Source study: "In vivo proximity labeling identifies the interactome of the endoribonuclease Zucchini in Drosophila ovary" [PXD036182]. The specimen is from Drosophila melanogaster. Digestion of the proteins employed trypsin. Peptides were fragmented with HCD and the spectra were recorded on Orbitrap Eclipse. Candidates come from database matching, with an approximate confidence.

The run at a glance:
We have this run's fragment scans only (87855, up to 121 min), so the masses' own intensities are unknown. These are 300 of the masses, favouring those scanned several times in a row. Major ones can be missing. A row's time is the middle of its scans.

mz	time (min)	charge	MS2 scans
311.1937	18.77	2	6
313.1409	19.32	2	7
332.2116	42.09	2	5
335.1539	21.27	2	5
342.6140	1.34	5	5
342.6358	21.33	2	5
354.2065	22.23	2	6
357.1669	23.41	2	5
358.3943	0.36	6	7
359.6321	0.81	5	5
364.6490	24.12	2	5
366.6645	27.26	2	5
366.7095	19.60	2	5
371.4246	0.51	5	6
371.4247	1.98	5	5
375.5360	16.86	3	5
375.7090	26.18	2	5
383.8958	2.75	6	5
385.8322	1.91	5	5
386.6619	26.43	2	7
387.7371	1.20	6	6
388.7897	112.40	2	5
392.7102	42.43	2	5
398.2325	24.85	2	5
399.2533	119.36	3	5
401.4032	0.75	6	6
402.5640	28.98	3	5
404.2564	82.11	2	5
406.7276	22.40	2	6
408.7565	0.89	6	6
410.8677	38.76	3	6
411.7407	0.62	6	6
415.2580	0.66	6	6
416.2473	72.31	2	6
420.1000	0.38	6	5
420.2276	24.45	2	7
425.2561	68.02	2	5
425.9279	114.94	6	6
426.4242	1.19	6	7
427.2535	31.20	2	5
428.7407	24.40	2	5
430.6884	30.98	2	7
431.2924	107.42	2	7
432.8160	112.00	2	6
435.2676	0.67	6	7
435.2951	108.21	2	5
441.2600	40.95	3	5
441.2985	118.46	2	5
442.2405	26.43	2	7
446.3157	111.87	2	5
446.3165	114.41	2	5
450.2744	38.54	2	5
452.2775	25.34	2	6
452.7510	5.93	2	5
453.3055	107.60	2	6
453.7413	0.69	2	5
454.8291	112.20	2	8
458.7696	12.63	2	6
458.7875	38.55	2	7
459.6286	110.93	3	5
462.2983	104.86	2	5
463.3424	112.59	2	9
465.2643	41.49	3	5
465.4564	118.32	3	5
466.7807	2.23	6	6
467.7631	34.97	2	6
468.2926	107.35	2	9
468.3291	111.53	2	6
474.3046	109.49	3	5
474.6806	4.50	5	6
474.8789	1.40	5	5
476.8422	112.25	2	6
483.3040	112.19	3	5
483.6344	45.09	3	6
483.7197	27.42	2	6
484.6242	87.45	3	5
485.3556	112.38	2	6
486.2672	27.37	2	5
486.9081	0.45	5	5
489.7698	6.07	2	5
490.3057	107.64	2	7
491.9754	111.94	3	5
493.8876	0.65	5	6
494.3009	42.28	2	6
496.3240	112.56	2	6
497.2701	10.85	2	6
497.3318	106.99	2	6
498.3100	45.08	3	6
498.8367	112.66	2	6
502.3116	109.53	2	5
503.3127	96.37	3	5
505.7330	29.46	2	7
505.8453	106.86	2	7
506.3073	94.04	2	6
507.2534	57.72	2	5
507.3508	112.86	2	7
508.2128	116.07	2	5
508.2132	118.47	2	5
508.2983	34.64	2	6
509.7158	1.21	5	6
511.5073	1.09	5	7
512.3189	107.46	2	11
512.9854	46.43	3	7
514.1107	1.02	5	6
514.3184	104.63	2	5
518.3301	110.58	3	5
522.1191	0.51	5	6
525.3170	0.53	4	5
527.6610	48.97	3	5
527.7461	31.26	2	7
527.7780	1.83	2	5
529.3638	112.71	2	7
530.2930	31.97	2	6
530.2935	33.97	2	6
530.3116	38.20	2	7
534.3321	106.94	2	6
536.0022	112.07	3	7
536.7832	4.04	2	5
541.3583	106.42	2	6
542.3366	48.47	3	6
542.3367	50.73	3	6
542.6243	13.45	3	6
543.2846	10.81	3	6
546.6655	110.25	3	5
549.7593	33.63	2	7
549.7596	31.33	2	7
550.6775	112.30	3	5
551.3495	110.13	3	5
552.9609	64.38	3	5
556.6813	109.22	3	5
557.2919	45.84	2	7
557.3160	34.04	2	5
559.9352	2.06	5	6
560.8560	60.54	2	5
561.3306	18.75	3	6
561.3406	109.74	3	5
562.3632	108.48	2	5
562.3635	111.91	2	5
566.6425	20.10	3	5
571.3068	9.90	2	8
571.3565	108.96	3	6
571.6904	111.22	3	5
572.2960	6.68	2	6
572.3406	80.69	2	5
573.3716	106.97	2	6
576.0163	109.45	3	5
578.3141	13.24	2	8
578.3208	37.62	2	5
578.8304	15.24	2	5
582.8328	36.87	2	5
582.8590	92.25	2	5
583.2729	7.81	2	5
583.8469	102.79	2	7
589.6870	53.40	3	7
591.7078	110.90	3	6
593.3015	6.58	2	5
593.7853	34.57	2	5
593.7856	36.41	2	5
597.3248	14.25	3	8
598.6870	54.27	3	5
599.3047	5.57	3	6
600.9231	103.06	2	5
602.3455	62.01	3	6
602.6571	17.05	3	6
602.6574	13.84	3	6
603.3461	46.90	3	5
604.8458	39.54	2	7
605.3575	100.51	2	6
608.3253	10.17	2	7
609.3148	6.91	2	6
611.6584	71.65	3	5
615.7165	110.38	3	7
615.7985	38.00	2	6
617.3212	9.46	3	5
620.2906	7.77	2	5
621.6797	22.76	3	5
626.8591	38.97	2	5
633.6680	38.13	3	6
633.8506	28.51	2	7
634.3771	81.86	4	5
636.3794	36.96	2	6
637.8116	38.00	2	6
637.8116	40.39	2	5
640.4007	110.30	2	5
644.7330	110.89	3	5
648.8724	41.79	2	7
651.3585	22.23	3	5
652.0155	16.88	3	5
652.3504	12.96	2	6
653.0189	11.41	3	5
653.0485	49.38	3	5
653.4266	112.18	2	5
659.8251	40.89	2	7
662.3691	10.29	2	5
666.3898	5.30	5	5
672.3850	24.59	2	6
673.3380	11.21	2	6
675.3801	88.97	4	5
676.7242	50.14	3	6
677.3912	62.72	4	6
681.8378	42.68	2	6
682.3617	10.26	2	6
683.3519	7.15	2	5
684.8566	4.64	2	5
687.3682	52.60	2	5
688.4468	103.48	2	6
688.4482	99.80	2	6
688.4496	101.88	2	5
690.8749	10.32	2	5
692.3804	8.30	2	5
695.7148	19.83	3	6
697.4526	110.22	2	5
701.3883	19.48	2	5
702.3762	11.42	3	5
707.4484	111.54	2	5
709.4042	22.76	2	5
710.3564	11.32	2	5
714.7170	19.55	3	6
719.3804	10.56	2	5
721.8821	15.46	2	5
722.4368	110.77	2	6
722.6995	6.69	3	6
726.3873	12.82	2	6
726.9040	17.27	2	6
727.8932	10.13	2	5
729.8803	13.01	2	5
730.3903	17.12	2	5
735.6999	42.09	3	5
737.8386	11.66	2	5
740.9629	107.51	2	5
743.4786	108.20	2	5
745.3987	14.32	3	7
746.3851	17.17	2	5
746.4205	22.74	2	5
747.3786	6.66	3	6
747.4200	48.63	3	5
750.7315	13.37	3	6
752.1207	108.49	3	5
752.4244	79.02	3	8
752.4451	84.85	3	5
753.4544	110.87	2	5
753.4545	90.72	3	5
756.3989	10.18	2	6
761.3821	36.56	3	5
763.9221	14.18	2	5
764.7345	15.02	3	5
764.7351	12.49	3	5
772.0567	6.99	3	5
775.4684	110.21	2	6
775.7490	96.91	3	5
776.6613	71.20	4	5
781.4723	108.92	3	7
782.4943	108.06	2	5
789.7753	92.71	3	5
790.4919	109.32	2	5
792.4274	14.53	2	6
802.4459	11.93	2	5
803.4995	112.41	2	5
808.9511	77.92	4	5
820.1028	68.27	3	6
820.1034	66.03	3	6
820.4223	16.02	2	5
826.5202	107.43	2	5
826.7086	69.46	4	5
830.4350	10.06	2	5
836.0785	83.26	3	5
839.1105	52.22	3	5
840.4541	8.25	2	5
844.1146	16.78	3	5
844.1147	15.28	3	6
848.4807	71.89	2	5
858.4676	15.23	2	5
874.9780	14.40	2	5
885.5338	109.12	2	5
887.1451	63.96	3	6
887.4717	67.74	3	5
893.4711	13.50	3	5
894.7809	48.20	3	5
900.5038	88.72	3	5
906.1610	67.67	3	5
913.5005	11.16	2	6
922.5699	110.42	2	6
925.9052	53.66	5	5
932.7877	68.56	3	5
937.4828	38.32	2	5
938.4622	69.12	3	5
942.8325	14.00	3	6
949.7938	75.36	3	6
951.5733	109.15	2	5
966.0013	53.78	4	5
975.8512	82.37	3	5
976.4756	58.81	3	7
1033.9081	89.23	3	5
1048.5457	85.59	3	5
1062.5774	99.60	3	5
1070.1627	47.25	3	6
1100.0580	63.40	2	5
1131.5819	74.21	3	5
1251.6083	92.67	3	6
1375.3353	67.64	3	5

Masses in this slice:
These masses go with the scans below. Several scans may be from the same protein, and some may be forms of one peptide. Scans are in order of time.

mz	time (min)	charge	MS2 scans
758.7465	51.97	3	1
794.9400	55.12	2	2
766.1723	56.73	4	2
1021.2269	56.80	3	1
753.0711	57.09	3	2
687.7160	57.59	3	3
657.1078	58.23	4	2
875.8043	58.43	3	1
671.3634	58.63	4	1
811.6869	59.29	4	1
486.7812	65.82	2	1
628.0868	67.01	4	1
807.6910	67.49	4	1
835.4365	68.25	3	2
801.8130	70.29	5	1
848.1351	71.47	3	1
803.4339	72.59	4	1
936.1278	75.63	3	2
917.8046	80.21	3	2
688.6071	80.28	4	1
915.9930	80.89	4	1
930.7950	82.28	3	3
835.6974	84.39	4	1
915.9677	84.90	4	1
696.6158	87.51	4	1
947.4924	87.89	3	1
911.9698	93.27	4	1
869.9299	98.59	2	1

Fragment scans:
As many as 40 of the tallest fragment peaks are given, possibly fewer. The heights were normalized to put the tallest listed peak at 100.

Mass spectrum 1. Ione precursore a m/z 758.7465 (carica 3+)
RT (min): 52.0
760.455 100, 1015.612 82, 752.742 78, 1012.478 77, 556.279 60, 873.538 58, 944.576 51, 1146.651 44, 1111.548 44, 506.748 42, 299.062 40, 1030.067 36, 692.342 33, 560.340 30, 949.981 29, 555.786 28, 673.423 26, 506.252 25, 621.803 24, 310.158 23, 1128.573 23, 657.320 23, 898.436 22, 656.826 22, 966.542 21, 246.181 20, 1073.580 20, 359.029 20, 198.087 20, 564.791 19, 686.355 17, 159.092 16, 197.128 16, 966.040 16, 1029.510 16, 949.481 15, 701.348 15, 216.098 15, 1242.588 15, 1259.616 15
Fragment ions:
b2-H2O	198.087
b2	216.098
y2	246.181
b10-H2O(2+)	506.252
b10-NH3(2+)	506.748
b11-H2O(2+)	555.786
b11-NH3(2+)	556.279
y5	560.340
b11(2+)	564.791
b12-NH3(2+)	621.803
b13-H2O(2+)	656.826
b13-NH3(2+)	657.320
y6	673.423
b7	686.355
b14-H2O(2+)	692.342
b14(2+)	701.348
precursor-H2O(3+)	752.742
y7	760.455
y8	873.538
b9-NH3	898.436
y9	944.576
b19-H2O(2+)	949.481
b19-H2O(2+) isotope	949.981
y18(2+)	966.040
y18(2+) isotope	966.542
b10-NH3	1012.478
y10	1015.612
b10	1029.510
y20(2+)	1030.067
y21(2+)	1073.580
b11-NH3	1111.548
b11	1128.573
y11	1146.651
b12-NH3	1242.588
b12	1259.616
Assignment: QSGASVRTQNVMAALSISNIVK, 99%

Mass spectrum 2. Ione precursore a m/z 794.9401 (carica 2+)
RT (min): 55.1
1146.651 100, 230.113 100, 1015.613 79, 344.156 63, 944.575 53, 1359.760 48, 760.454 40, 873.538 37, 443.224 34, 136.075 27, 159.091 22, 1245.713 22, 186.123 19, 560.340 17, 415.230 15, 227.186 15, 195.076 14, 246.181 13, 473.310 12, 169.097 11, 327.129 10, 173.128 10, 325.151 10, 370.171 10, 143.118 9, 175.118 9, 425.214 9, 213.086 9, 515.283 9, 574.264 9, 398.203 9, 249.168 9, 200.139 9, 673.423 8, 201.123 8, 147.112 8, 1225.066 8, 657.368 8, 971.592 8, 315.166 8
Against scan 1, the neutral mass is about 685.35 Da lighter. Recurring here: that scan's y2, y5, y6, y7, y8, y9, y10 and y11. Moved by the same mass: that scan's b10 to 344.156 (b3 here), b11 to 443.224 (b4 here), b12 to 574.264 (b5 here).
Fragment ions:
y1	147.112
int(LS-CO)	173.128
int(LS)	201.123
b2-NH3	213.086
b2	230.113
y2	246.181
int(ISN)	315.166
b3-NH3	327.129
b3	344.156
a4	415.230
b4-H2O	425.214
b4	443.224
y4	473.310
y5	560.340
b5	574.264
y6	673.423
y7	760.454
y8	873.538
y9	944.575
y10	1015.613
y11	1146.651
y12	1245.713
y13	1359.760
Assignment: TQNVMAALSISNIVK, 99%

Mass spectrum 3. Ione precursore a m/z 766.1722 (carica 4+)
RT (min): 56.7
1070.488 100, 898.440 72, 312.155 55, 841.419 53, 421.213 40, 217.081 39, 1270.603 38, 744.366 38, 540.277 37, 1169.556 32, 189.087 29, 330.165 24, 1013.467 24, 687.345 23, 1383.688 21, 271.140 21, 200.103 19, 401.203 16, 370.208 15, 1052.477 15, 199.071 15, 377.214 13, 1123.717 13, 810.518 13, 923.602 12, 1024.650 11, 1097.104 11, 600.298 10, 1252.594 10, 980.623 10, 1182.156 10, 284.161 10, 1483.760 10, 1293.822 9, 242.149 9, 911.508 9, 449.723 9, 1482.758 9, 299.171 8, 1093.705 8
Fragment ions:
a2	189.087
b2-H2O	199.071
int(AQ)	200.103
b2	217.081
int(AVA)	242.149
int(AQA)	271.140
int(QAV)	299.171
b3-H2O	312.155
b3	330.165
int(AQAV)	370.208
y3	377.214
b4	401.203
y7(2+)	421.213
y8(2+)	449.723
y4	540.277
b6	600.298
y5	687.345
y6	744.366
y7	841.419
y8	898.440
y27(3+)	911.508
y9	1013.467
y10-H2O	1052.477
y10	1070.488
y21(2+)	1097.104
y11	1169.556
y23(2+)	1182.156
y12-H2O	1252.594
y12	1270.603
y13	1383.688
y14	1482.758
y14 isotope	1483.760
Assignment: DTIAQAVAVGLKQGKVVITVGDGPGFYTTR, 99%

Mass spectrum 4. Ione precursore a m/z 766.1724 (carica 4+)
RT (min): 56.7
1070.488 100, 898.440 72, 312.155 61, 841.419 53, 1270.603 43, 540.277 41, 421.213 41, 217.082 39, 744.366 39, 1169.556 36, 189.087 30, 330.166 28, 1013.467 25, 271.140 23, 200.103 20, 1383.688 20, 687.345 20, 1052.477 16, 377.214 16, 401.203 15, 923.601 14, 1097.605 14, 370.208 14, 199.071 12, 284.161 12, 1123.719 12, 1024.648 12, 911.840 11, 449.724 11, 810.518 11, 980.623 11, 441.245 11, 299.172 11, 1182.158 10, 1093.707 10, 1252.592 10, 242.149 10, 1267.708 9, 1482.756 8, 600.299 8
The same precursor as scan 3 and at about the same time. Shared peaks include scan 3's y8(2+), y9, y10, y11, y12, y13, y14 and y23(2+).
Fragment ions:
a2	189.087
b2-H2O	199.071
int(AQ)	200.103
b2	217.082
int(AVA)	242.149
int(AQA)	271.140
int(QAV)	299.172
b3-H2O	312.155
b3	330.166
int(AQAV)	370.208
y3	377.214
b4	401.203
y7(2+)	421.213
y8(2+)	449.724
y4	540.277
b6	600.299
y5	687.345
y6	744.366
y7	841.419
y8	898.440
y9	1013.467
y10-H2O	1052.477
y10	1070.488
y11	1169.556
y23(2+)	1182.158
y12-H2O	1252.592
y12	1270.603
y13	1383.688
y14	1482.756
Assignment: DTIAQAVAVGLKQGKVVITVGDGPGFYTTR, 99%

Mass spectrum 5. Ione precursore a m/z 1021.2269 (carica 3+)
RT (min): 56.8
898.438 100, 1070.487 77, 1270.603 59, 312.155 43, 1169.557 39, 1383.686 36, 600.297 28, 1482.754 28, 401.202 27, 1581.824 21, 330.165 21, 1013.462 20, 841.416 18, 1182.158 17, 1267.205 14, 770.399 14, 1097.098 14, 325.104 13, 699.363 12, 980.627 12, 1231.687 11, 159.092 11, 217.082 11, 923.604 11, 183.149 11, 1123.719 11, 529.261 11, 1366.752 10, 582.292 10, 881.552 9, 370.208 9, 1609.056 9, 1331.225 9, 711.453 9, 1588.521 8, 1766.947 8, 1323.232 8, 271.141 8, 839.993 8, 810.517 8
The same neutral mass as scan 3, in a different charge state and at about the same time. The peaks in common include that scan's y9, y10, y11, y12, y13, y14, y21(2+) and y23(2+).
Fragment ions:
b2	217.082
int(AQA)	271.141
b3-H2O	312.155
b3	330.165
int(AQAV)	370.208
b4	401.202
b5	529.261
b6-H2O	582.292
b6	600.297
b7	699.363
b8	770.399
b17(2+)	839.993
y7	841.416
y8	898.438
y9	1013.462
y10	1070.487
y21(2+)	1097.098
y11	1169.557
y23(2+)	1182.158
y24(2+)	1231.687
y25(2+)	1267.205
y12	1270.603
y26(2+)	1331.225
y27(2+)	1366.752
y13	1383.686
y14	1482.754
y15	1581.824
y17	1766.947
Assignment: DTIAQAVAVGLKQGKVVITVGDGPGFYTTR, 99%

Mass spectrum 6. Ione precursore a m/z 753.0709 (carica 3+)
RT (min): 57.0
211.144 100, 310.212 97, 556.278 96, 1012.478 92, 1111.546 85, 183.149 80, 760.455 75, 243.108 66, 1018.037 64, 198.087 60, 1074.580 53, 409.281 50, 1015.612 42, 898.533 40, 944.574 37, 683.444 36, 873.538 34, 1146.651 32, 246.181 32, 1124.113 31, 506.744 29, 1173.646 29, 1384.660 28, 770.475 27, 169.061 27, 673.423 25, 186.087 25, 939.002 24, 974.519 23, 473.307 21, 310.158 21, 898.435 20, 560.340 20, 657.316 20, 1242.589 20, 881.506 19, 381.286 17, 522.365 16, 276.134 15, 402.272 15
Against scan 1, this peptide measures about 17.03 Da lighter. Recurring here: scan 1's y2, y5, y6, y7, y8, y9, y10 and y11. Shifted by that mass, divided by the ion's charge: that scan's b10 to 1012.478, b11 to 1111.546, b11(2+) to 556.278, b12 to 1242.589.
Fragment ions:
int(QN)	243.108
y2	246.181
y4	473.307
b10(2+)	506.744
b11(2+)	556.278
y5	560.340
b13(2+)	657.316
y6	673.423
y7	760.455
y8	873.538
b9	898.435
y9	944.574
b10	1012.478
y10	1015.612
b11	1111.546
y11	1146.651
b12	1242.589
b14	1384.660
Assignment: [Gln->pyro-Glu]-QSGASVRTQNVMAALSISNIVK, 99%

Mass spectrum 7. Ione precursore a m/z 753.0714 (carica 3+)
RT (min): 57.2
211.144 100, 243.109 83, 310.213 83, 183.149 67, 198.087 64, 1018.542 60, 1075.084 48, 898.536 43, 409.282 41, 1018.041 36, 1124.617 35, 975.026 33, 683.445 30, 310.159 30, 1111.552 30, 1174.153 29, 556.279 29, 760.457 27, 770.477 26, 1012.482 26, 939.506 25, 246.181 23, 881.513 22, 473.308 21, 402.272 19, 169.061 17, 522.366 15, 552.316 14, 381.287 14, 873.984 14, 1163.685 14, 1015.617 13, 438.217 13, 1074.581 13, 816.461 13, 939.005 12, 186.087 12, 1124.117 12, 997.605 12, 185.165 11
Same precursor as scan 6 and at about the same time. Shared peaks include that scan's b10, b11, b11(2+), y2, y4, y7 and y10.
Fragment ions:
y2	246.181
y4	473.308
b11(2+)	556.279
y7	760.457
y10-H2O	997.605
b10	1012.482
y10	1015.617
b11	1111.552
Assignment: [Gln->pyro-Glu]-QSGASVRTQNVMAALSISNIVK, 90%

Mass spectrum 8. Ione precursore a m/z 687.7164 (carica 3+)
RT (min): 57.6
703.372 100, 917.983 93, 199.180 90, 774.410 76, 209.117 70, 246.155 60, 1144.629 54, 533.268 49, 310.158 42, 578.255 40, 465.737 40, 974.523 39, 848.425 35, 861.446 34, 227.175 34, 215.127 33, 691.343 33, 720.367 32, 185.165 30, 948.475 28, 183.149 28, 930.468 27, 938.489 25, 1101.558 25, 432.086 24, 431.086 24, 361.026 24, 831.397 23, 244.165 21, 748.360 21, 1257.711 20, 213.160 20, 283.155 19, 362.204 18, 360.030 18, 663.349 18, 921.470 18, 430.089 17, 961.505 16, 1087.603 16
Fragment ions:
a2	199.180
b2	227.175
y2	246.155
y5	533.268
int(PIDDH)	578.255
int(PIDDHL)	691.343
y7	703.372
y8	774.410
y18(2+)	917.983
b9	974.523
b10	1087.603
y12	1144.629
y13	1257.711
Assignment: IIPIDDHLGISIAGLTADAR, 90%

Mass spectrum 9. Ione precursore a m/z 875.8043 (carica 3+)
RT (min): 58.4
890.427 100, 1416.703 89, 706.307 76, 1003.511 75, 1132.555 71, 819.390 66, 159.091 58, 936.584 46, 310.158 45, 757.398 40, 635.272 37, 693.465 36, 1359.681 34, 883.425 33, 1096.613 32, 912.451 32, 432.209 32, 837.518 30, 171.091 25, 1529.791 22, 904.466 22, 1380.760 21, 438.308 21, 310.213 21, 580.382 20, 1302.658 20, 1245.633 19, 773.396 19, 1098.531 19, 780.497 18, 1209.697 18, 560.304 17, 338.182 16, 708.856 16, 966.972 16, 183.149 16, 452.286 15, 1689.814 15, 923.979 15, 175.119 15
Fragment ions:
y1	175.119
int(PIV)	310.213
y2	338.182
b4	438.308
int(PIVAA)	452.286
b6	580.382
y4	635.272
b7	693.465
y5	706.307
y13(2+)	708.856
b8	780.497
y6	819.390
b9	837.518
y7	890.427
b10	936.584
y18(2+)	966.972
y8	1003.511
b11	1096.613
y9	1132.555
b12	1209.697
y10	1245.633
y11	1302.658
y12	1359.681
b15	1380.760
y13	1416.703
y14	1529.791
y15	1689.814
Assignment: KPIVAAISGVC[Carbamidomethyl]LGGGLELALAC[Carbamidomethyl]HYR, 99%

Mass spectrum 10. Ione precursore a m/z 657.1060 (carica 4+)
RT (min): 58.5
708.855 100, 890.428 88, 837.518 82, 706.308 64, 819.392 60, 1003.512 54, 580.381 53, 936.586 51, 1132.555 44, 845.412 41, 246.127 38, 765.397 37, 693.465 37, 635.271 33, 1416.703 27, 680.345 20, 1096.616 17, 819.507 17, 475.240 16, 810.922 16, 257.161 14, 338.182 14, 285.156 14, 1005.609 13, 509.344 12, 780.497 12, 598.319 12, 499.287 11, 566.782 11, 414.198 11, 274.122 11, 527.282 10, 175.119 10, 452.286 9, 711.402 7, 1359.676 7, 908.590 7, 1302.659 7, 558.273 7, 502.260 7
The same neutral mass as scan 9, at another charge and at about the same time. The peaks in common include that scan's y6, y7, y8, y9, y11, y12, y13 and y13(2+).
Fragment ions:
y1	175.119
int(C[Carbamidomethyl]L-CO)	246.127
int(C[Carbamidomethyl]L)	274.122
int(LGGG)	285.156
y2	338.182
int(PIVAA)	452.286
y3	475.240
y8(2+)	502.260
b5	509.344
y9-NH3(2+)	558.273
y9(2+)	566.782
b6	580.381
y4	635.271
y12(2+)	680.345
b7	693.465
y5	706.308
y13(2+)	708.855
y14(2+)	765.397
b8	780.497
y6	819.392
b9-H2O	819.507
b9	837.518
y15(2+)	845.412
y7	890.428
a10	908.590
b10	936.586
y8	1003.512
b11	1096.616
y9	1132.555
y11	1302.659
y12	1359.676
y13	1416.703
Assignment: KPIVAAISGVC[Carbamidomethyl]LGGGLELALAC[Carbamidomethyl]HYR, 99%

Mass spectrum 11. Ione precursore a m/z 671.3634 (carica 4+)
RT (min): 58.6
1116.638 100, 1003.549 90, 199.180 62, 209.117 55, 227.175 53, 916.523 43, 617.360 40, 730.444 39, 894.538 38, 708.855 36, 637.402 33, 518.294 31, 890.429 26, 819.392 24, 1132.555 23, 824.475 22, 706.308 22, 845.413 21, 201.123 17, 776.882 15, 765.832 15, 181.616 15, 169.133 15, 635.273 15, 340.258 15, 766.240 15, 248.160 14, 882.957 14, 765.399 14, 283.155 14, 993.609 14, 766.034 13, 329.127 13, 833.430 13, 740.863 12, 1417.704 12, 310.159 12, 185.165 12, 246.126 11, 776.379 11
Fragment ions:
y4	635.273
b6	637.402
y5	706.308
y13(2+)	708.855
y14(2+)	765.399
y6	819.392
y15(2+)	845.413
y7	890.429
b9	894.538
b10	993.609
y9	1132.555
Assignment: [Carbamidomethyl]-KPIVAAISGVC[Carbamidomethyl]LGGGLELALAC[Carbamidomethyl]HYR, 15%; else K[Carbamidomethyl]PIVAAISGVC[Carbamidomethyl]LGGGLELALAC[Carbamidomethyl]HYR, 15%

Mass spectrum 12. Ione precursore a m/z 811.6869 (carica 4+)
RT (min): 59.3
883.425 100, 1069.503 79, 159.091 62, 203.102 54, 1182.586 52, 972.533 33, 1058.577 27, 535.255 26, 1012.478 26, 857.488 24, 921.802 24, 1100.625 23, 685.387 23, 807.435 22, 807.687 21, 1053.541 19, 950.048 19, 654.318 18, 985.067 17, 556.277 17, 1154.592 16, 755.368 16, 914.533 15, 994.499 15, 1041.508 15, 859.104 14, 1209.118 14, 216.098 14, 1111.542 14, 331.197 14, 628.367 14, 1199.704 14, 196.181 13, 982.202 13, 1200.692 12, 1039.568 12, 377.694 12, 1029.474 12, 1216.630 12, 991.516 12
Fragment ions:
b2	216.098
b11-NH3(2+)	556.277
y6	628.367
y7	685.387
precursor-NH3(4+)	807.435
precursor-NH3(4+) isotope	807.687
y17(2+)	857.488
y10	972.533
y20(2+)	985.067
b10-NH3	1012.478
y21(2+)	1058.577
y11	1100.625
b11-NH3	1111.542
y12	1199.704
Assignment: QSGASVRTQNVM[Oxidation]AALSISNIVKSSLGPVGLDK, 90%

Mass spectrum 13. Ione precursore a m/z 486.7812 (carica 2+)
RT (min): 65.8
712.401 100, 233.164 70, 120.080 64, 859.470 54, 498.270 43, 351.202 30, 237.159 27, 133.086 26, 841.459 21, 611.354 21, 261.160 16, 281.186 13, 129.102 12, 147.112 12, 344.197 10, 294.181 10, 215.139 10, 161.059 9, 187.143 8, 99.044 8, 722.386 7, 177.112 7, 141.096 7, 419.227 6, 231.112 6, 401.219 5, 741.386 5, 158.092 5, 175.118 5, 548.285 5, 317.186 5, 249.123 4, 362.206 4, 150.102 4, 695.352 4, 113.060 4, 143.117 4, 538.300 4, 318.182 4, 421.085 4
Fragment ions:
imm F	120.080
y1-H2O	129.102
y1	147.112
int(TL-CO)	187.143
int(TL)	215.139
int(FT-H2O)	231.112
a2	233.164
int(FT)	249.123
b2	261.160
y2	294.181
int(LFG)	318.182
b3-H2O	344.197
y3	351.202
b3	362.206
int(TLFG)	419.227
y4	498.270
y5	611.354
y6	712.401
y7-H2O	841.459
y7	859.470
Assignment: IFTLFGFK, 99%

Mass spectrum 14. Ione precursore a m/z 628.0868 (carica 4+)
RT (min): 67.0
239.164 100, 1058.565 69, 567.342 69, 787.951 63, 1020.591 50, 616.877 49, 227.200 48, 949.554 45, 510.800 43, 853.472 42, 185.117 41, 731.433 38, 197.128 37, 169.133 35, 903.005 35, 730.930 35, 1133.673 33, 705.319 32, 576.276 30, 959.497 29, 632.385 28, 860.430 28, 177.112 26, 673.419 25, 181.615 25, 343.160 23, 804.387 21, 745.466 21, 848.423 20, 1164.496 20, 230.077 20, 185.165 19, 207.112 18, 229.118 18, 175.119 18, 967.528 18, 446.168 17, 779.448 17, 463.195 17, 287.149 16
Fragment ions:
a2	207.112
int(EV)	229.118
int(ND)	230.077
int(NDL)	343.160
b5-NH3	446.168
b5	463.195
y10(2+)	510.800
y11(2+)	567.342
b6	576.276
y12(2+)	616.877
y6	632.385
y13(2+)	673.419
b7	705.319
y14(2+)	730.930
y14(2+) isotope	731.433
y7	745.466
y15(2+)	787.951
b8	804.387
y16(2+)	853.472
y17(2+)	903.005
y9	949.554
y18(2+)	967.528
y10	1020.591
y11	1133.673
b11	1164.496
Assignment: FSGGNLEVMNDLVLAGFLGRKSGK, 99%

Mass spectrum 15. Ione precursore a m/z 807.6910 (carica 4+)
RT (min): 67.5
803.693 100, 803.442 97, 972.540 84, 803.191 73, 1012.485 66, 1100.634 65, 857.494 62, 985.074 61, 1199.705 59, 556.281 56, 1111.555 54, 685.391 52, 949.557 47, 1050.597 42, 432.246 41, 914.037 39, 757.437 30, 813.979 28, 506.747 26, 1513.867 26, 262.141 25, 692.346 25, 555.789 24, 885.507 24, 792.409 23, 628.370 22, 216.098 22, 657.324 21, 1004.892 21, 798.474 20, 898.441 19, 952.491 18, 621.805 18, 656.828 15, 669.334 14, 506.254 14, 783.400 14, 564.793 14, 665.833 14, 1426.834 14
Relative to scan 12, the neutral mass is about 15.98 Da lighter. Recurring here: scan 12's b2, y6, y7, y10, y11, y12, y17(2+) and y20(2+). Shifted by that mass, divided by the ion's charge: that scan's y21(2+) to 1050.597.
Fragment ions:
b2	216.098
y2	262.141
y4	432.246
b10-H2O(2+)	506.254
b10-NH3(2+)	506.747
b11-H2O(2+)	555.789
b11-NH3(2+)	556.281
b11(2+)	564.793
b12-NH3(2+)	621.805
y6	628.370
b13-H2O(2+)	656.828
b13-NH3(2+)	657.324
b13(2+)	665.833
b7-NH3	669.334
y7	685.391
b14-H2O(2+)	692.346
y15(2+)	757.437
b16-H2O(2+)	792.409
y8	798.474
precursor-H2O(4+)	803.191
precursor-NH3(4+)	803.442
precursor-NH3(4+) isotope	803.693
y16(2+)	813.979
y17(2+)	857.494
y9	885.507
b9-NH3	898.441
y18(2+)	914.037
y19(2+)	949.557
y10	972.540
y20(2+)	985.074
y30(3+)	1004.892
b10-NH3	1012.485
y21(2+)	1050.597
y11	1100.634
b11-NH3	1111.555
y12	1199.705
y14	1426.834
y15	1513.867
Assignment: QSGASVRTQNVMAALSISNIVKSSLGPVGLDK, 99%

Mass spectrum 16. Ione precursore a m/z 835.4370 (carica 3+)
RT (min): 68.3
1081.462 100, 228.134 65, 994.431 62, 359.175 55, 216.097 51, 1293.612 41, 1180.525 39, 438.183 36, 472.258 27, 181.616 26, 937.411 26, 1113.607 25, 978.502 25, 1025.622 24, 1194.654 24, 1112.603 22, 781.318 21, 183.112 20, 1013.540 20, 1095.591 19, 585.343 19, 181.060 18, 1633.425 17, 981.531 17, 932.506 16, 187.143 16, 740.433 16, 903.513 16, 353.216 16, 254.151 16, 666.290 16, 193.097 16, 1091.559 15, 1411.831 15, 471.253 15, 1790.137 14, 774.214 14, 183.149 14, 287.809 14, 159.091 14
Fragment ions:
int(GTG)	216.097
b2	228.134
b3	359.175
y3	438.183
b4	472.258
b5	585.343
y5	666.290
y6	781.318
y8	937.411
y9	994.431
b10	1013.540
y10	1081.462
b11-NH3	1095.591
b11	1112.603
b11 isotope	1113.607
y11	1180.525
b12-NH3	1194.654
y12	1293.612
Assignment: INMILGTGVNVVLVSGGVDDLC[Carbamidomethyl]MK, 99%

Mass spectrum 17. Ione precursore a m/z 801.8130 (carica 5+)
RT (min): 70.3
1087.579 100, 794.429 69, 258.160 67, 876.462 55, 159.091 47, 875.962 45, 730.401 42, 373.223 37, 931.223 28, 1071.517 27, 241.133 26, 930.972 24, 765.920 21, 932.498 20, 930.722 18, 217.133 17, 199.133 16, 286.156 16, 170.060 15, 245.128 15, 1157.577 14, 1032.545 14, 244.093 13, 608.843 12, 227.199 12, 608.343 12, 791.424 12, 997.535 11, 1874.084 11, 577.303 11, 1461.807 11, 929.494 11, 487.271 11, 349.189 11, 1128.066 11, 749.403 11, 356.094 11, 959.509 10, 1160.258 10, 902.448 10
Fragment ions:
imm W	159.091
int(PF-CO)	217.133
int(DQ)	244.093
int(PF)	245.128
a2	258.160
b2	286.156
y3	349.189
int(PFK)	373.223
y13(3+)	487.271
y5	577.303
y11(2+)	608.343
y11(2+) isotope	608.843
y13(2+)	730.401
y14(2+)	765.920
y7	791.424
y15(2+)	794.429
y16(2+)	875.962
y16(2+) isotope	876.462
y17(2+)	932.498
y19(2+)	1032.545
b19(2+)	1071.517
y10	1087.579
b20(2+)	1128.066
Assignment: WVDQYGAGKLVSKMQSYAELYGAPFKPAQTLLDMAK, 90%

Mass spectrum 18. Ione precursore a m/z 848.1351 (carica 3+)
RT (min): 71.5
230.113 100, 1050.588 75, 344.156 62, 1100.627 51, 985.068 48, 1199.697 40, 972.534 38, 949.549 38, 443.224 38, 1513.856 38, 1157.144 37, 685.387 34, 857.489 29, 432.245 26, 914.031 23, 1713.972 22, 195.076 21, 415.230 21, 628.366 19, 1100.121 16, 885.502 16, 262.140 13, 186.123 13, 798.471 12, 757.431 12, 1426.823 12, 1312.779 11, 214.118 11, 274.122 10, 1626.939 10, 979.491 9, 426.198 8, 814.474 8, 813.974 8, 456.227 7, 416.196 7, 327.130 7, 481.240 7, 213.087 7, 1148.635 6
Relative to scan 15, the neutral mass is about 685.35 Da lighter. Shared peaks include scan 15's y15, y15(2+), y16(2+), y17(2+), y18(2+), y19(2+), y20(2+) and y21(2+).
Fragment ions:
int(NV-CO)	186.123
b2-NH3	213.087
int(NV)	214.118
b2	230.113
y2	262.140
int(MAA)	274.122
b3-NH3	327.130
b3	344.156
a4	415.230
int(NVMA)	416.196
b4-NH3	426.198
y4	432.245
b4	443.224
y6	628.366
y7	685.387
y15(2+)	757.431
y8	798.471
y16(2+)	813.974
y16(2+) isotope	814.474
y17(2+)	857.489
y9	885.502
y18(2+)	914.031
y19(2+)	949.549
y10	972.534
y20(2+)	985.068
y21(2+)	1050.588
y22(2+)	1100.121
y11	1100.627
y23-NH3(2+)	1148.635
y23(2+)	1157.144
y12	1199.697
y13	1312.779
y14	1426.823
y15	1513.856
y16	1626.939
y17	1713.972
Assignment: TQNVMAALSISNIVKSSLGPVGLDK, 99%

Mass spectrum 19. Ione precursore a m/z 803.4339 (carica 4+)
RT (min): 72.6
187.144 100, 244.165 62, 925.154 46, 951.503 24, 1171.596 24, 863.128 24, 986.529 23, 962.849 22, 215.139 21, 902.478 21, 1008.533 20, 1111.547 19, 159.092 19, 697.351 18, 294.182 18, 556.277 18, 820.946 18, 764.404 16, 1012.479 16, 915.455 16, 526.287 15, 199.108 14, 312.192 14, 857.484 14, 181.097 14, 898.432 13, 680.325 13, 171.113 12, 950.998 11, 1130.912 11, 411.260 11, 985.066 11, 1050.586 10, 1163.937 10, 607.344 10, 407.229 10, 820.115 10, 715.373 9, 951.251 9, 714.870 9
Compared with scan 15, the neutral mass is about 17.03 Da lighter. Shared peaks include scan 15's y17(2+), y20(2+) and y21(2+). Shifted by that mass, divided by the ion's charge: scan 15's b11(2+) to 556.277.
Fragment ions:
b11(2+)	556.277
y17(2+)	857.484
b9	898.432
y20(2+)	985.066
b10	1012.479
y21(2+)	1050.586
b11	1111.547
Assignment: [Gln->pyro-Glu]-QSGASVRTQNVMAALSISNIVKSSLGPVGLDK, 60%

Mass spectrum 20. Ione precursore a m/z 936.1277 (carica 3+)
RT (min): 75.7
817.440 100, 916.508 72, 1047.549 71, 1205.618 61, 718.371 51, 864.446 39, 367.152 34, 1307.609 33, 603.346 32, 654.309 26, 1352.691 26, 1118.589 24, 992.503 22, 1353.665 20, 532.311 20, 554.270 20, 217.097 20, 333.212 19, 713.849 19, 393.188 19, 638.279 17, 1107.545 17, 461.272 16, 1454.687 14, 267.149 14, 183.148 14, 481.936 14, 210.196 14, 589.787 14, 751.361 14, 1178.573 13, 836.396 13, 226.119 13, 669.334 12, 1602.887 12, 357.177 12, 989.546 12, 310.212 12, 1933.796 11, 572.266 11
Fragment ions:
y3	333.212
int(IGAD)	357.177
y4	461.272
y5	532.311
b11(2+)	554.270
b12(2+)	589.787
y6	603.346
b6	638.279
b13(2+)	654.309
y7	718.371
b7	751.361
y8	817.440
b8	864.446
y9	916.508
b10	992.503
y10	1047.549
b11	1107.545
y11	1118.589
b12	1178.573
y12	1205.618
b13	1307.609
y13	1352.691
b14	1454.687
Assignment: TSM[Oxidation]SSKIIGADAEFFSAMVVDAAQSVK, 99%

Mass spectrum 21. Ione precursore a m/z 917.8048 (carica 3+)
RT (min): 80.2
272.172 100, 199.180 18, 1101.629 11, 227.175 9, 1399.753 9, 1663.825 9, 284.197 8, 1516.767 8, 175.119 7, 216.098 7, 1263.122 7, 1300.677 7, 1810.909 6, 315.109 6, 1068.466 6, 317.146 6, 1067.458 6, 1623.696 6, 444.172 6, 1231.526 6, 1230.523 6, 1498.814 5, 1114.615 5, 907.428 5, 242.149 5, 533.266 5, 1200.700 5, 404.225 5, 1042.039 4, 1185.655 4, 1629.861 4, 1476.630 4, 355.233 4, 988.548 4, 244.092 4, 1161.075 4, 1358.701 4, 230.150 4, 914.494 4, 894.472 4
Fragment ions:
y1	175.119
a2	199.180
int(QS)	216.098
b2	227.175
int(IGA)	242.149
int(GAD)	244.092
y2	272.172
b3	284.197
b4	355.233
y17(2+)	894.472
y10	1114.615
y11	1185.655
y24(2+)	1263.122
y12	1300.677
y13	1399.753
y14	1498.814
y15	1629.861
Assignment: IIGADAEFFSAMVVDAAQSVKITDPR, 90%

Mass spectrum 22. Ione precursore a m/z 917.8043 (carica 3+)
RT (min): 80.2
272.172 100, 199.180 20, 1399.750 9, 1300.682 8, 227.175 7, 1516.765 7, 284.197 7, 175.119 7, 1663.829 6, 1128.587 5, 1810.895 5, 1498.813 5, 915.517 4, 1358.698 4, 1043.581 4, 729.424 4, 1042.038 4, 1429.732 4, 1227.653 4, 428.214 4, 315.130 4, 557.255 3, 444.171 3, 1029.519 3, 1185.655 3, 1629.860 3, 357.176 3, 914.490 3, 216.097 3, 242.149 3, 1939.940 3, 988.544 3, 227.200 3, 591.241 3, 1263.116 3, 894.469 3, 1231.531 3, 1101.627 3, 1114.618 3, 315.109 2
Same precursor as scan 21 and at about the same time. Recurring here: that scan's y10, y11, y12, y13, y14, y15, y17(2+) and y24(2+).
Fragment ions:
y1	175.119
a2	199.180
int(QS)	216.097
b2	227.175
int(IGA)	242.149
y2	272.172
b3	284.197
int(GADA)	315.130
int(IGAD)	357.176
y6	729.424
y17(2+)	894.469
y8	915.517
y9	1043.581
y10	1114.618
y11	1185.655
y24(2+)	1263.116
y12	1300.682
y13	1399.750
y14	1498.813
y15	1629.860
Assignment: IIGADAEFFSAMVVDAAQSVKITDPR, 99%

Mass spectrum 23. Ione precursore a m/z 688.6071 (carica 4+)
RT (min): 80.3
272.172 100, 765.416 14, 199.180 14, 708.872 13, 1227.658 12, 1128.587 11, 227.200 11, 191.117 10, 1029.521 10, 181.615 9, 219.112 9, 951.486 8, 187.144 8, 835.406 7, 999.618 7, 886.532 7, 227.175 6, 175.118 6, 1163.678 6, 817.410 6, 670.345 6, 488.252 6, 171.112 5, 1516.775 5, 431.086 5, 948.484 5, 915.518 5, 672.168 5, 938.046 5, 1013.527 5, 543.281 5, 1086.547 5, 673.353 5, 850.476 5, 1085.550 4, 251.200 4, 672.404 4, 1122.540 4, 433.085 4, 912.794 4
Same neutral mass as scan 21, at another charge and at about the same time. Recurring here: that scan's b2, y1 and y2.
Fragment ions:
int(IG)	171.112
y1	175.118
a2	199.180
b2	227.175
y2	272.172
y4	488.252
b7	670.345
b8	817.410
y8	915.518
b11	1122.540
Assignment: IIGADAEFFSAMVVDAAQSVKITDPR, 90%

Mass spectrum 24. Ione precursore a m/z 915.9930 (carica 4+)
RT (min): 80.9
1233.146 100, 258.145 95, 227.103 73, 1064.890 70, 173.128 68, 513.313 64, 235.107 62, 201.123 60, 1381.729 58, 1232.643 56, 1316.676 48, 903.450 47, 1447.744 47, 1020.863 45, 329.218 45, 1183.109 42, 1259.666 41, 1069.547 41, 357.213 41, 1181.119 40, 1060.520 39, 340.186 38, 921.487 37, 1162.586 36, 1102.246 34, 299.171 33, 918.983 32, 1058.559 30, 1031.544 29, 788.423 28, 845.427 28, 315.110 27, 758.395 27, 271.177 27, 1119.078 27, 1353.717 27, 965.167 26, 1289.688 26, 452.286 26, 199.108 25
Fragment ions:
a2	173.128
b2	201.123
b3	258.145
int(LGAG)	299.171
a4	329.218
b4	357.213
b5-H2O	452.286
y8	788.423
y9	903.450
y17(2+)	918.983
y27(3+)	921.487
y28(3+)	965.167
y10	1031.544
y20(2+)	1069.547
y33(3+)	1102.246
y21(2+)	1119.078
y11	1162.586
y22(2+)	1183.109
y23(2+)	1232.643
y23(2+) isotope	1233.146
y27(2+)	1381.729
Assignment: TVGVLGAGLMGAGIVQVSVDKGYQVVMKDATEAGLAR, 90%

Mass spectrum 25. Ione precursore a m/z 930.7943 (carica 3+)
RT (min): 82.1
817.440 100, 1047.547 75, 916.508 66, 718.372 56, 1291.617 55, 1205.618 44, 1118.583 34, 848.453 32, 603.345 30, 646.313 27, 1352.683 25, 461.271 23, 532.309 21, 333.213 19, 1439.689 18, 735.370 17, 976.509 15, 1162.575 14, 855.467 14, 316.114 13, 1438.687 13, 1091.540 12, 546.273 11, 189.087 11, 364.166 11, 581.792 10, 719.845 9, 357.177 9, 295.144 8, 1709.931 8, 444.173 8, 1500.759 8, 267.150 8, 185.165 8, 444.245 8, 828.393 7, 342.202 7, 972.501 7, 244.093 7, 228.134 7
Compared with scan 20, the neutral mass is about 16.00 Da lighter. The peaks in common include scan 20's y6, y7, y8, y9, y10, y11, y12 and y13. Moved by the same mass, divided by the ion's charge: scan 20's b7 to 735.370, b8 to 848.453, b10 to 976.509, b11 to 1091.540, b11(2+) to 546.273.
Fragment ions:
b2	189.087
int(GAD)	244.093
int(FF-CO)	267.150
int(FF)	295.144
int(DAE)	316.114
y3	333.213
int(IGAD)	357.177
y4-NH3	444.245
y4	461.271
y5	532.309
b11(2+)	546.273
b12(2+)	581.792
y6	603.345
b13(2+)	646.313
y7	718.372
b14(2+)	719.845
b7	735.370
y8	817.440
b8	848.453
y9	916.508
b10	976.509
y10	1047.547
b11	1091.540
y11	1118.583
b12	1162.575
y12	1205.618
b13	1291.617
y13	1352.683
b14	1438.687
b14 isotope	1439.689
Assignment: TSMSSKIIGADAEFFSAMVVDAAQSVK, 99%

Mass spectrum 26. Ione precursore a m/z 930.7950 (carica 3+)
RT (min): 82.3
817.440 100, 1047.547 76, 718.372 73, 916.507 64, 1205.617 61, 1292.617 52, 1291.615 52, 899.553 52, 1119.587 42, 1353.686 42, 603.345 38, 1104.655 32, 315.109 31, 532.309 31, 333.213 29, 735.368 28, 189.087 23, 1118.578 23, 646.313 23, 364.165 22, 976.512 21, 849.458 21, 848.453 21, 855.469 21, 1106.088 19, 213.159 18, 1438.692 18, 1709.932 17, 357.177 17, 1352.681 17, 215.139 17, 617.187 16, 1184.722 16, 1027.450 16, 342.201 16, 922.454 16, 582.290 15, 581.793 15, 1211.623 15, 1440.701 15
Same precursor as scan 25 and at about the same time. The peaks in common include that scan's y6, y7, y8, y9, y10, y11, y12 and y13.
Fragment ions:
b2	189.087
y3	333.213
int(IGAD)	357.177
y5	532.309
b12(2+)	581.793
b12(2+) isotope	582.290
y6	603.345
b13(2+)	646.313
y7	718.372
b7	735.368
y8	817.440
b8	848.453
b8 isotope	849.458
y9	916.507
b10	976.512
y10	1047.547
y11	1118.578
y12	1205.617
b13	1291.615
b13 isotope	1292.617
y13	1352.681
b14	1438.692
Assignment: TSMSSKIIGADAEFFSAMVVDAAQSVK, 99%

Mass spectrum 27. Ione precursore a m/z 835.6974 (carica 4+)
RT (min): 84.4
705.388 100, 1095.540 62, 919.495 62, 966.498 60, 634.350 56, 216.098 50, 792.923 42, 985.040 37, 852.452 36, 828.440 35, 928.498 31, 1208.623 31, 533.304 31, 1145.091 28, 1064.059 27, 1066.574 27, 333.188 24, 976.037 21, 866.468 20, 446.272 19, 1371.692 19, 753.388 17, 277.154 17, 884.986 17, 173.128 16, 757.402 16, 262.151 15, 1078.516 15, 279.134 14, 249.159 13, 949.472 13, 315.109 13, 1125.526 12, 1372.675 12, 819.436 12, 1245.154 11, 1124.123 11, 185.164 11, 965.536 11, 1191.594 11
Fragment ions:
a2	185.164
int(IY-CO)	249.159
y2	262.151
int(IY)	277.154
y3	333.188
y4	446.272
y5	533.304
y6	634.350
y7	705.388
b15(2+)	757.402
b16(2+)	792.923
b17-H2O(2+)	819.436
b17(2+)	828.440
y8	852.452
b18(2+)	884.986
b19-H2O(2+)	919.495
b19(2+)	928.498
y9-NH3	949.472
y9	966.498
b20-H2O(2+)	976.037
b20(2+)	985.040
b21(2+)	1066.574
y10-NH3	1078.516
y10	1095.540
y11-NH3	1191.594
y11	1208.623
y12	1371.692
Assignment: VLESKKVVAGGGC[Carbamidomethyl]VEAALSIYLENFATSLASR, 99%

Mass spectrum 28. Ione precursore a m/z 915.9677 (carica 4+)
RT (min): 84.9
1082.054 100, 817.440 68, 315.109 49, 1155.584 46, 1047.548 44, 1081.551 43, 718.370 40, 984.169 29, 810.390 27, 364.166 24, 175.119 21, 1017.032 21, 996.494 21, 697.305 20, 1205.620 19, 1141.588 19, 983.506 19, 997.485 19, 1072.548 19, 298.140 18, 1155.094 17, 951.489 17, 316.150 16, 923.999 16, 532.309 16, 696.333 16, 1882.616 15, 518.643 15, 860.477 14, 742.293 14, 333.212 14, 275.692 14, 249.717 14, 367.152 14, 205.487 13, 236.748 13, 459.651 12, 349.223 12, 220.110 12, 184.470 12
Compared with scan 20, this peptide measures about 854.48 Da heavier. The peaks in common include scan 20's y3, y5, y7, y8, y10 and y12. Moved by the same mass, divided by the ion's charge: scan 20's b12(2+) to 1017.032 (b20(2+) here), b13(2+) to 1081.551 (b21(2+) here).
Fragment ions:
b3-H2O	298.140
b3	316.150
y3	333.212
y5	532.309
y7	718.370
y8	817.440
b18(2+)	923.999
b20(2+)	1017.032
y10	1047.548
b21-H2O(2+)	1072.548
b21(2+)	1081.551
b21(2+) isotope	1082.054
b22(2+)	1155.094
y12	1205.620
Assignment: DSLINIAKTSM[Oxidation]SSKIIGADAEFFSAMVVDAAQSVK, 90%

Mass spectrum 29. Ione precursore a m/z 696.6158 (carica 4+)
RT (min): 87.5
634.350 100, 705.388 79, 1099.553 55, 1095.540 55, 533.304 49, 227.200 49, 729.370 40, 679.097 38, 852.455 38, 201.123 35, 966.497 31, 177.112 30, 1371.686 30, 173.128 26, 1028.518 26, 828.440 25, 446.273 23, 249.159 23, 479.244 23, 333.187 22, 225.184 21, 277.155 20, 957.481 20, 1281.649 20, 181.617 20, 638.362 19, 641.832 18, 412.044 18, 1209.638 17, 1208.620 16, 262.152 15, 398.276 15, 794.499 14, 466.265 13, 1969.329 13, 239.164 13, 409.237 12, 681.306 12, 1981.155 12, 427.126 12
Compared with scan 27, this peptide measures about 556.33 Da lighter. The peaks in common include that scan's y5, y6, y7, y8, y9, y10, y11 and y12. Shifted by that mass, divided by the ion's charge: scan 27's b15(2+) to 479.244 (b10(2+) here).
Fragment ions:
int(LS-CO)	173.128
int(LS)	201.123
int(IY-CO)	249.159
y2	262.152
int(IY)	277.155
y3	333.187
b4	398.276
y4	446.273
b10(2+)	479.244
y5	533.304
y6	634.350
y7	705.388
b8	729.370
b9	828.440
y8	852.455
b10	957.481
y9	966.497
b11	1028.518
y10	1095.540
b12	1099.553
y11	1208.620
b14-H2O	1281.649
y12	1371.686
Assignment: KVVAGGGC[Carbamidomethyl]VEAALSIYLENFATSLASR, 99%

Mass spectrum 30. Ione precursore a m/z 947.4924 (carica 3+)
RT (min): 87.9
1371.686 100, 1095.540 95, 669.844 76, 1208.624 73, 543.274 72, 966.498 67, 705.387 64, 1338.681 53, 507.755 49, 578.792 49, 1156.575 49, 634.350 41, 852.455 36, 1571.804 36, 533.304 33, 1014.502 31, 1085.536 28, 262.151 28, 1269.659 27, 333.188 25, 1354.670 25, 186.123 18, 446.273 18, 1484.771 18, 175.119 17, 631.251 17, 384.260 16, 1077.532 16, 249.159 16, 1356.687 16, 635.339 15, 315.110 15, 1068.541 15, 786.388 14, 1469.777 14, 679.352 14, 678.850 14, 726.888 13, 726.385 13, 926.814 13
Relative to scan 29, the neutral mass is about 57.02 Da heavier. Shared peaks include scan 29's y5, y6, y7, y8, y9, y10, y11 and y12. Moved by the same mass, divided by the ion's charge: scan 29's b8 to 786.388, b10 to 1014.502, b10(2+) to 507.755, b11 to 1085.536, b12 to 1156.575.
Fragment ions:
y1	175.119
y2	262.151
y3	333.188
b3	384.260
y4	446.273
b10(2+)	507.755
y5	533.304
b11(2+)	543.274
b12(2+)	578.792
y6	634.350
b13(2+)	635.339
b14-H2O(2+)	669.844
b14(2+)	678.850
b14(2+) isotope	679.352
y7	705.387
b15-H2O(2+)	726.385
b15-H2O(2+) isotope	726.888
b8	786.388
y8	852.455
y9	966.498
b10	1014.502
b20(2+)	1068.541
y10-H2O	1077.532
b11	1085.536
y10	1095.540
b12	1156.575
y11	1208.624
b13	1269.659
b14-H2O	1338.681
y12-NH3	1354.670
b14	1356.687
y12	1371.686
b15	1469.777
y13	1484.771
y14	1571.804
Assignment: K[Carbamidomethyl]VVAGGGC[Carbamidomethyl]VEAALSIYLENFATSLASR, 50%; else [Carbamidomethyl]-KVVAGGGC[Carbamidomethyl]VEAALSIYLENFATSLASR, 35%

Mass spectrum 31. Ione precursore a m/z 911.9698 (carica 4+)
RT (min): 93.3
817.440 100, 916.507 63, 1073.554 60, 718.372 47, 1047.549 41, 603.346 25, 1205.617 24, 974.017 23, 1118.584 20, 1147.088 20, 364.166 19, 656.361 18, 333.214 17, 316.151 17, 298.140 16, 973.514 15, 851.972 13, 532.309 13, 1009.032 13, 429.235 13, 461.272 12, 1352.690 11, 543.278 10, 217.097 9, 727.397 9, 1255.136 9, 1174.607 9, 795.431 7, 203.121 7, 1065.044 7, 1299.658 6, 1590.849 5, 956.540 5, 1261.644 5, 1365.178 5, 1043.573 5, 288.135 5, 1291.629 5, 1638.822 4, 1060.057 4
Against scan 28, the neutral mass is about 15.99 Da lighter. Shared peaks include scan 28's b3, y3, y5, y7, y8, y10 and y12. Moved by the same mass, divided by the ion's charge: scan 28's b20(2+) to 1009.032, b21(2+) to 1073.554, b22(2+) to 1147.088.
Fragment ions:
b3-H2O	298.140
b3	316.151
y3	333.214
b4	429.235
y4	461.272
y5	532.309
b5	543.278
y6	603.346
b6	656.361
y7	718.372
b7	727.397
b15(2+)	795.431
y8	817.440
b16(2+)	851.972
y9	916.507
b9	956.540
b19(2+)	973.514
b19(2+) isotope	974.017
b20(2+)	1009.032
b10	1043.573
y10	1047.549
b21-NH3(2+)	1065.044
b21(2+)	1073.554
y11	1118.584
b22(2+)	1147.088
b11	1174.607
y12	1205.617
b24-H2O(2+)	1255.136
b12	1261.644
b25(2+)	1299.658
y13	1352.690
b26(2+)	1365.178
Assignment: DSLINIAKTSMSSKIIGADAEFFSAMVVDAAQSVK, 99%

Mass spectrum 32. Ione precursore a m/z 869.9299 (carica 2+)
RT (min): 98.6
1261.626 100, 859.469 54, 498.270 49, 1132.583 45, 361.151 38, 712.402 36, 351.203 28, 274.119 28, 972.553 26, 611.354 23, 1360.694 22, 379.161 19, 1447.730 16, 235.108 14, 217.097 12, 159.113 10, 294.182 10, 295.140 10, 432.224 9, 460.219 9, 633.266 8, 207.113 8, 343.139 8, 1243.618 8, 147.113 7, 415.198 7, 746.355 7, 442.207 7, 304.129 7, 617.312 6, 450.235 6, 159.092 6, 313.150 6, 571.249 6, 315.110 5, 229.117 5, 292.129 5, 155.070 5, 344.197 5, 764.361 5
Against scan 13, the neutral mass is about 766.30 Da heavier. Recurring here: that scan's y1, y2, y3, y4, y5, y6 and y7.
Fragment ions:
y1	147.113
int(SF-CO)	207.113
int(SF-H2O)	217.097
int(VE)	229.117
int(SF)	235.108
b3-H2O	274.119
b3	292.129
y2	294.182
y3	351.203
b4-H2O	361.151
b4	379.161
b5-H2O	460.219
y4	498.270
y5	611.354
y6	712.402
y7	859.469
y8	972.553
y9	1132.583
y10-H2O	1243.618
y10	1261.626
y11	1360.694
y12	1447.730
Assignment: GSFSVEC[Carbamidomethyl]IFTLFGFK, 99%

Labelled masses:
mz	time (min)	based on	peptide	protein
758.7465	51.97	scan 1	QSGASVRTQNVMAALSISNIVK	CCT1
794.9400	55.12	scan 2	TQNVMAALSISNIVK	CCT1
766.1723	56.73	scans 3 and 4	DTIAQAVAVGLKQGKVVITVGDGPGFYTTR	Mtpalpha
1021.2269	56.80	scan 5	DTIAQAVAVGLKQGKVVITVGDGPGFYTTR	Mtpalpha
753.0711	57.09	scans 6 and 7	[Gln->pyro-Glu]-QSGASVRTQNVMAALSISNIVK	CCT1
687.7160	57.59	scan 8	IIPIDDHLGISIAGLTADAR	Prosalpha6
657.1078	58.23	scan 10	KPIVAAISGVC[Carbamidomethyl]LGGGLELALAC[Carbamidomethyl]HYR	Mtpalpha
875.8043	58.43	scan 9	KPIVAAISGVC[Carbamidomethyl]LGGGLELALAC[Carbamidomethyl]HYR	Mtpalpha
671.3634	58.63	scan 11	[Carbamidomethyl]-KPIVAAISGVC[Carbamidomethyl]LGGGLELALAC[Carbamidomethyl]HYR (only a guess)	Mtpalpha, if the peptide is right
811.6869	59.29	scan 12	QSGASVRTQNVM[Oxidation]AALSISNIVKSSLGPVGLDK	CCT1
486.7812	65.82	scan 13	IFTLFGFK	PpD3
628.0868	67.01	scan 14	FSGGNLEVMNDLVLAGFLGRKSGK	Mtpalpha
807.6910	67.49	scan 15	QSGASVRTQNVMAALSISNIVKSSLGPVGLDK	CCT1
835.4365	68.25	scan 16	INMILGTGVNVVLVSGGVDDLC[Carbamidomethyl]MK	CCT1
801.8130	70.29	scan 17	WVDQYGAGKLVSKMQSYAELYGAPFKPAQTLLDMAK	Mtpalpha
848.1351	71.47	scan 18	TQNVMAALSISNIVKSSLGPVGLDK	CCT1
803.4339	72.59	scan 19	[Gln->pyro-Glu]-QSGASVRTQNVMAALSISNIVKSSLGPVGLDK (uncertain)	CCT1, if the peptide is right
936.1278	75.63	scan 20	TSM[Oxidation]SSKIIGADAEFFSAMVVDAAQSVK	CCT1
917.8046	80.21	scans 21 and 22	IIGADAEFFSAMVVDAAQSVKITDPR	CCT1
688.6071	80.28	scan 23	IIGADAEFFSAMVVDAAQSVKITDPR	CCT1
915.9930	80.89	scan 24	TVGVLGAGLMGAGIVQVSVDKGYQVVMKDATEAGLAR	Mtpalpha
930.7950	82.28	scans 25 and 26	TSMSSKIIGADAEFFSAMVVDAAQSVK	CCT1
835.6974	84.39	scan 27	VLESKKVVAGGGC[Carbamidomethyl]VEAALSIYLENFATSLASR	CCT1
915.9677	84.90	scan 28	DSLINIAKTSM[Oxidation]SSKIIGADAEFFSAMVVDAAQSVK	CCT1
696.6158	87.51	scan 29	KVVAGGGC[Carbamidomethyl]VEAALSIYLENFATSLASR	CCT1
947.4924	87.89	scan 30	K[Carbamidomethyl]VVAGGGC[Carbamidomethyl]VEAALSIYLENFATSLASR (site uncertain)	CCT1
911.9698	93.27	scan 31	DSLINIAKTSMSSKIIGADAEFFSAMVVDAAQSVK	CCT1
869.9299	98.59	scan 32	GSFSVEC[Carbamidomethyl]IFTLFGFK	PpD3

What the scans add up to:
- Scans 1, 2, 6, 7, 12, 15, 16, 18, 20, 21, 22, 23, 25, 26, 27, 28, 29, 30 and 31: 10 peptides of T-complex protein 1 subunit alpha (CCT1, P12613). These scans cover residues 15-46, 149-188, 278-301 and 405-436 of its 557 residues. Scan 19 may belong here too.
- Scans 3, 4, 5, 9, 10, 14, 17 and 24: 5 peptides of Trifunctional enzyme subunit alpha, mitochondrial (Mtpalpha, Q9V397). These scans cover residues 146-170, 375-411, 532-561, 623-646 and 733-768 of its 783 residues. Scan 11 may belong here too.
- Scans 13 and 32: 2 peptides of protein-serine/threonine phosphatase (PpD3, Q9VH81). These scans cover residues 298-312 of its 520 residues.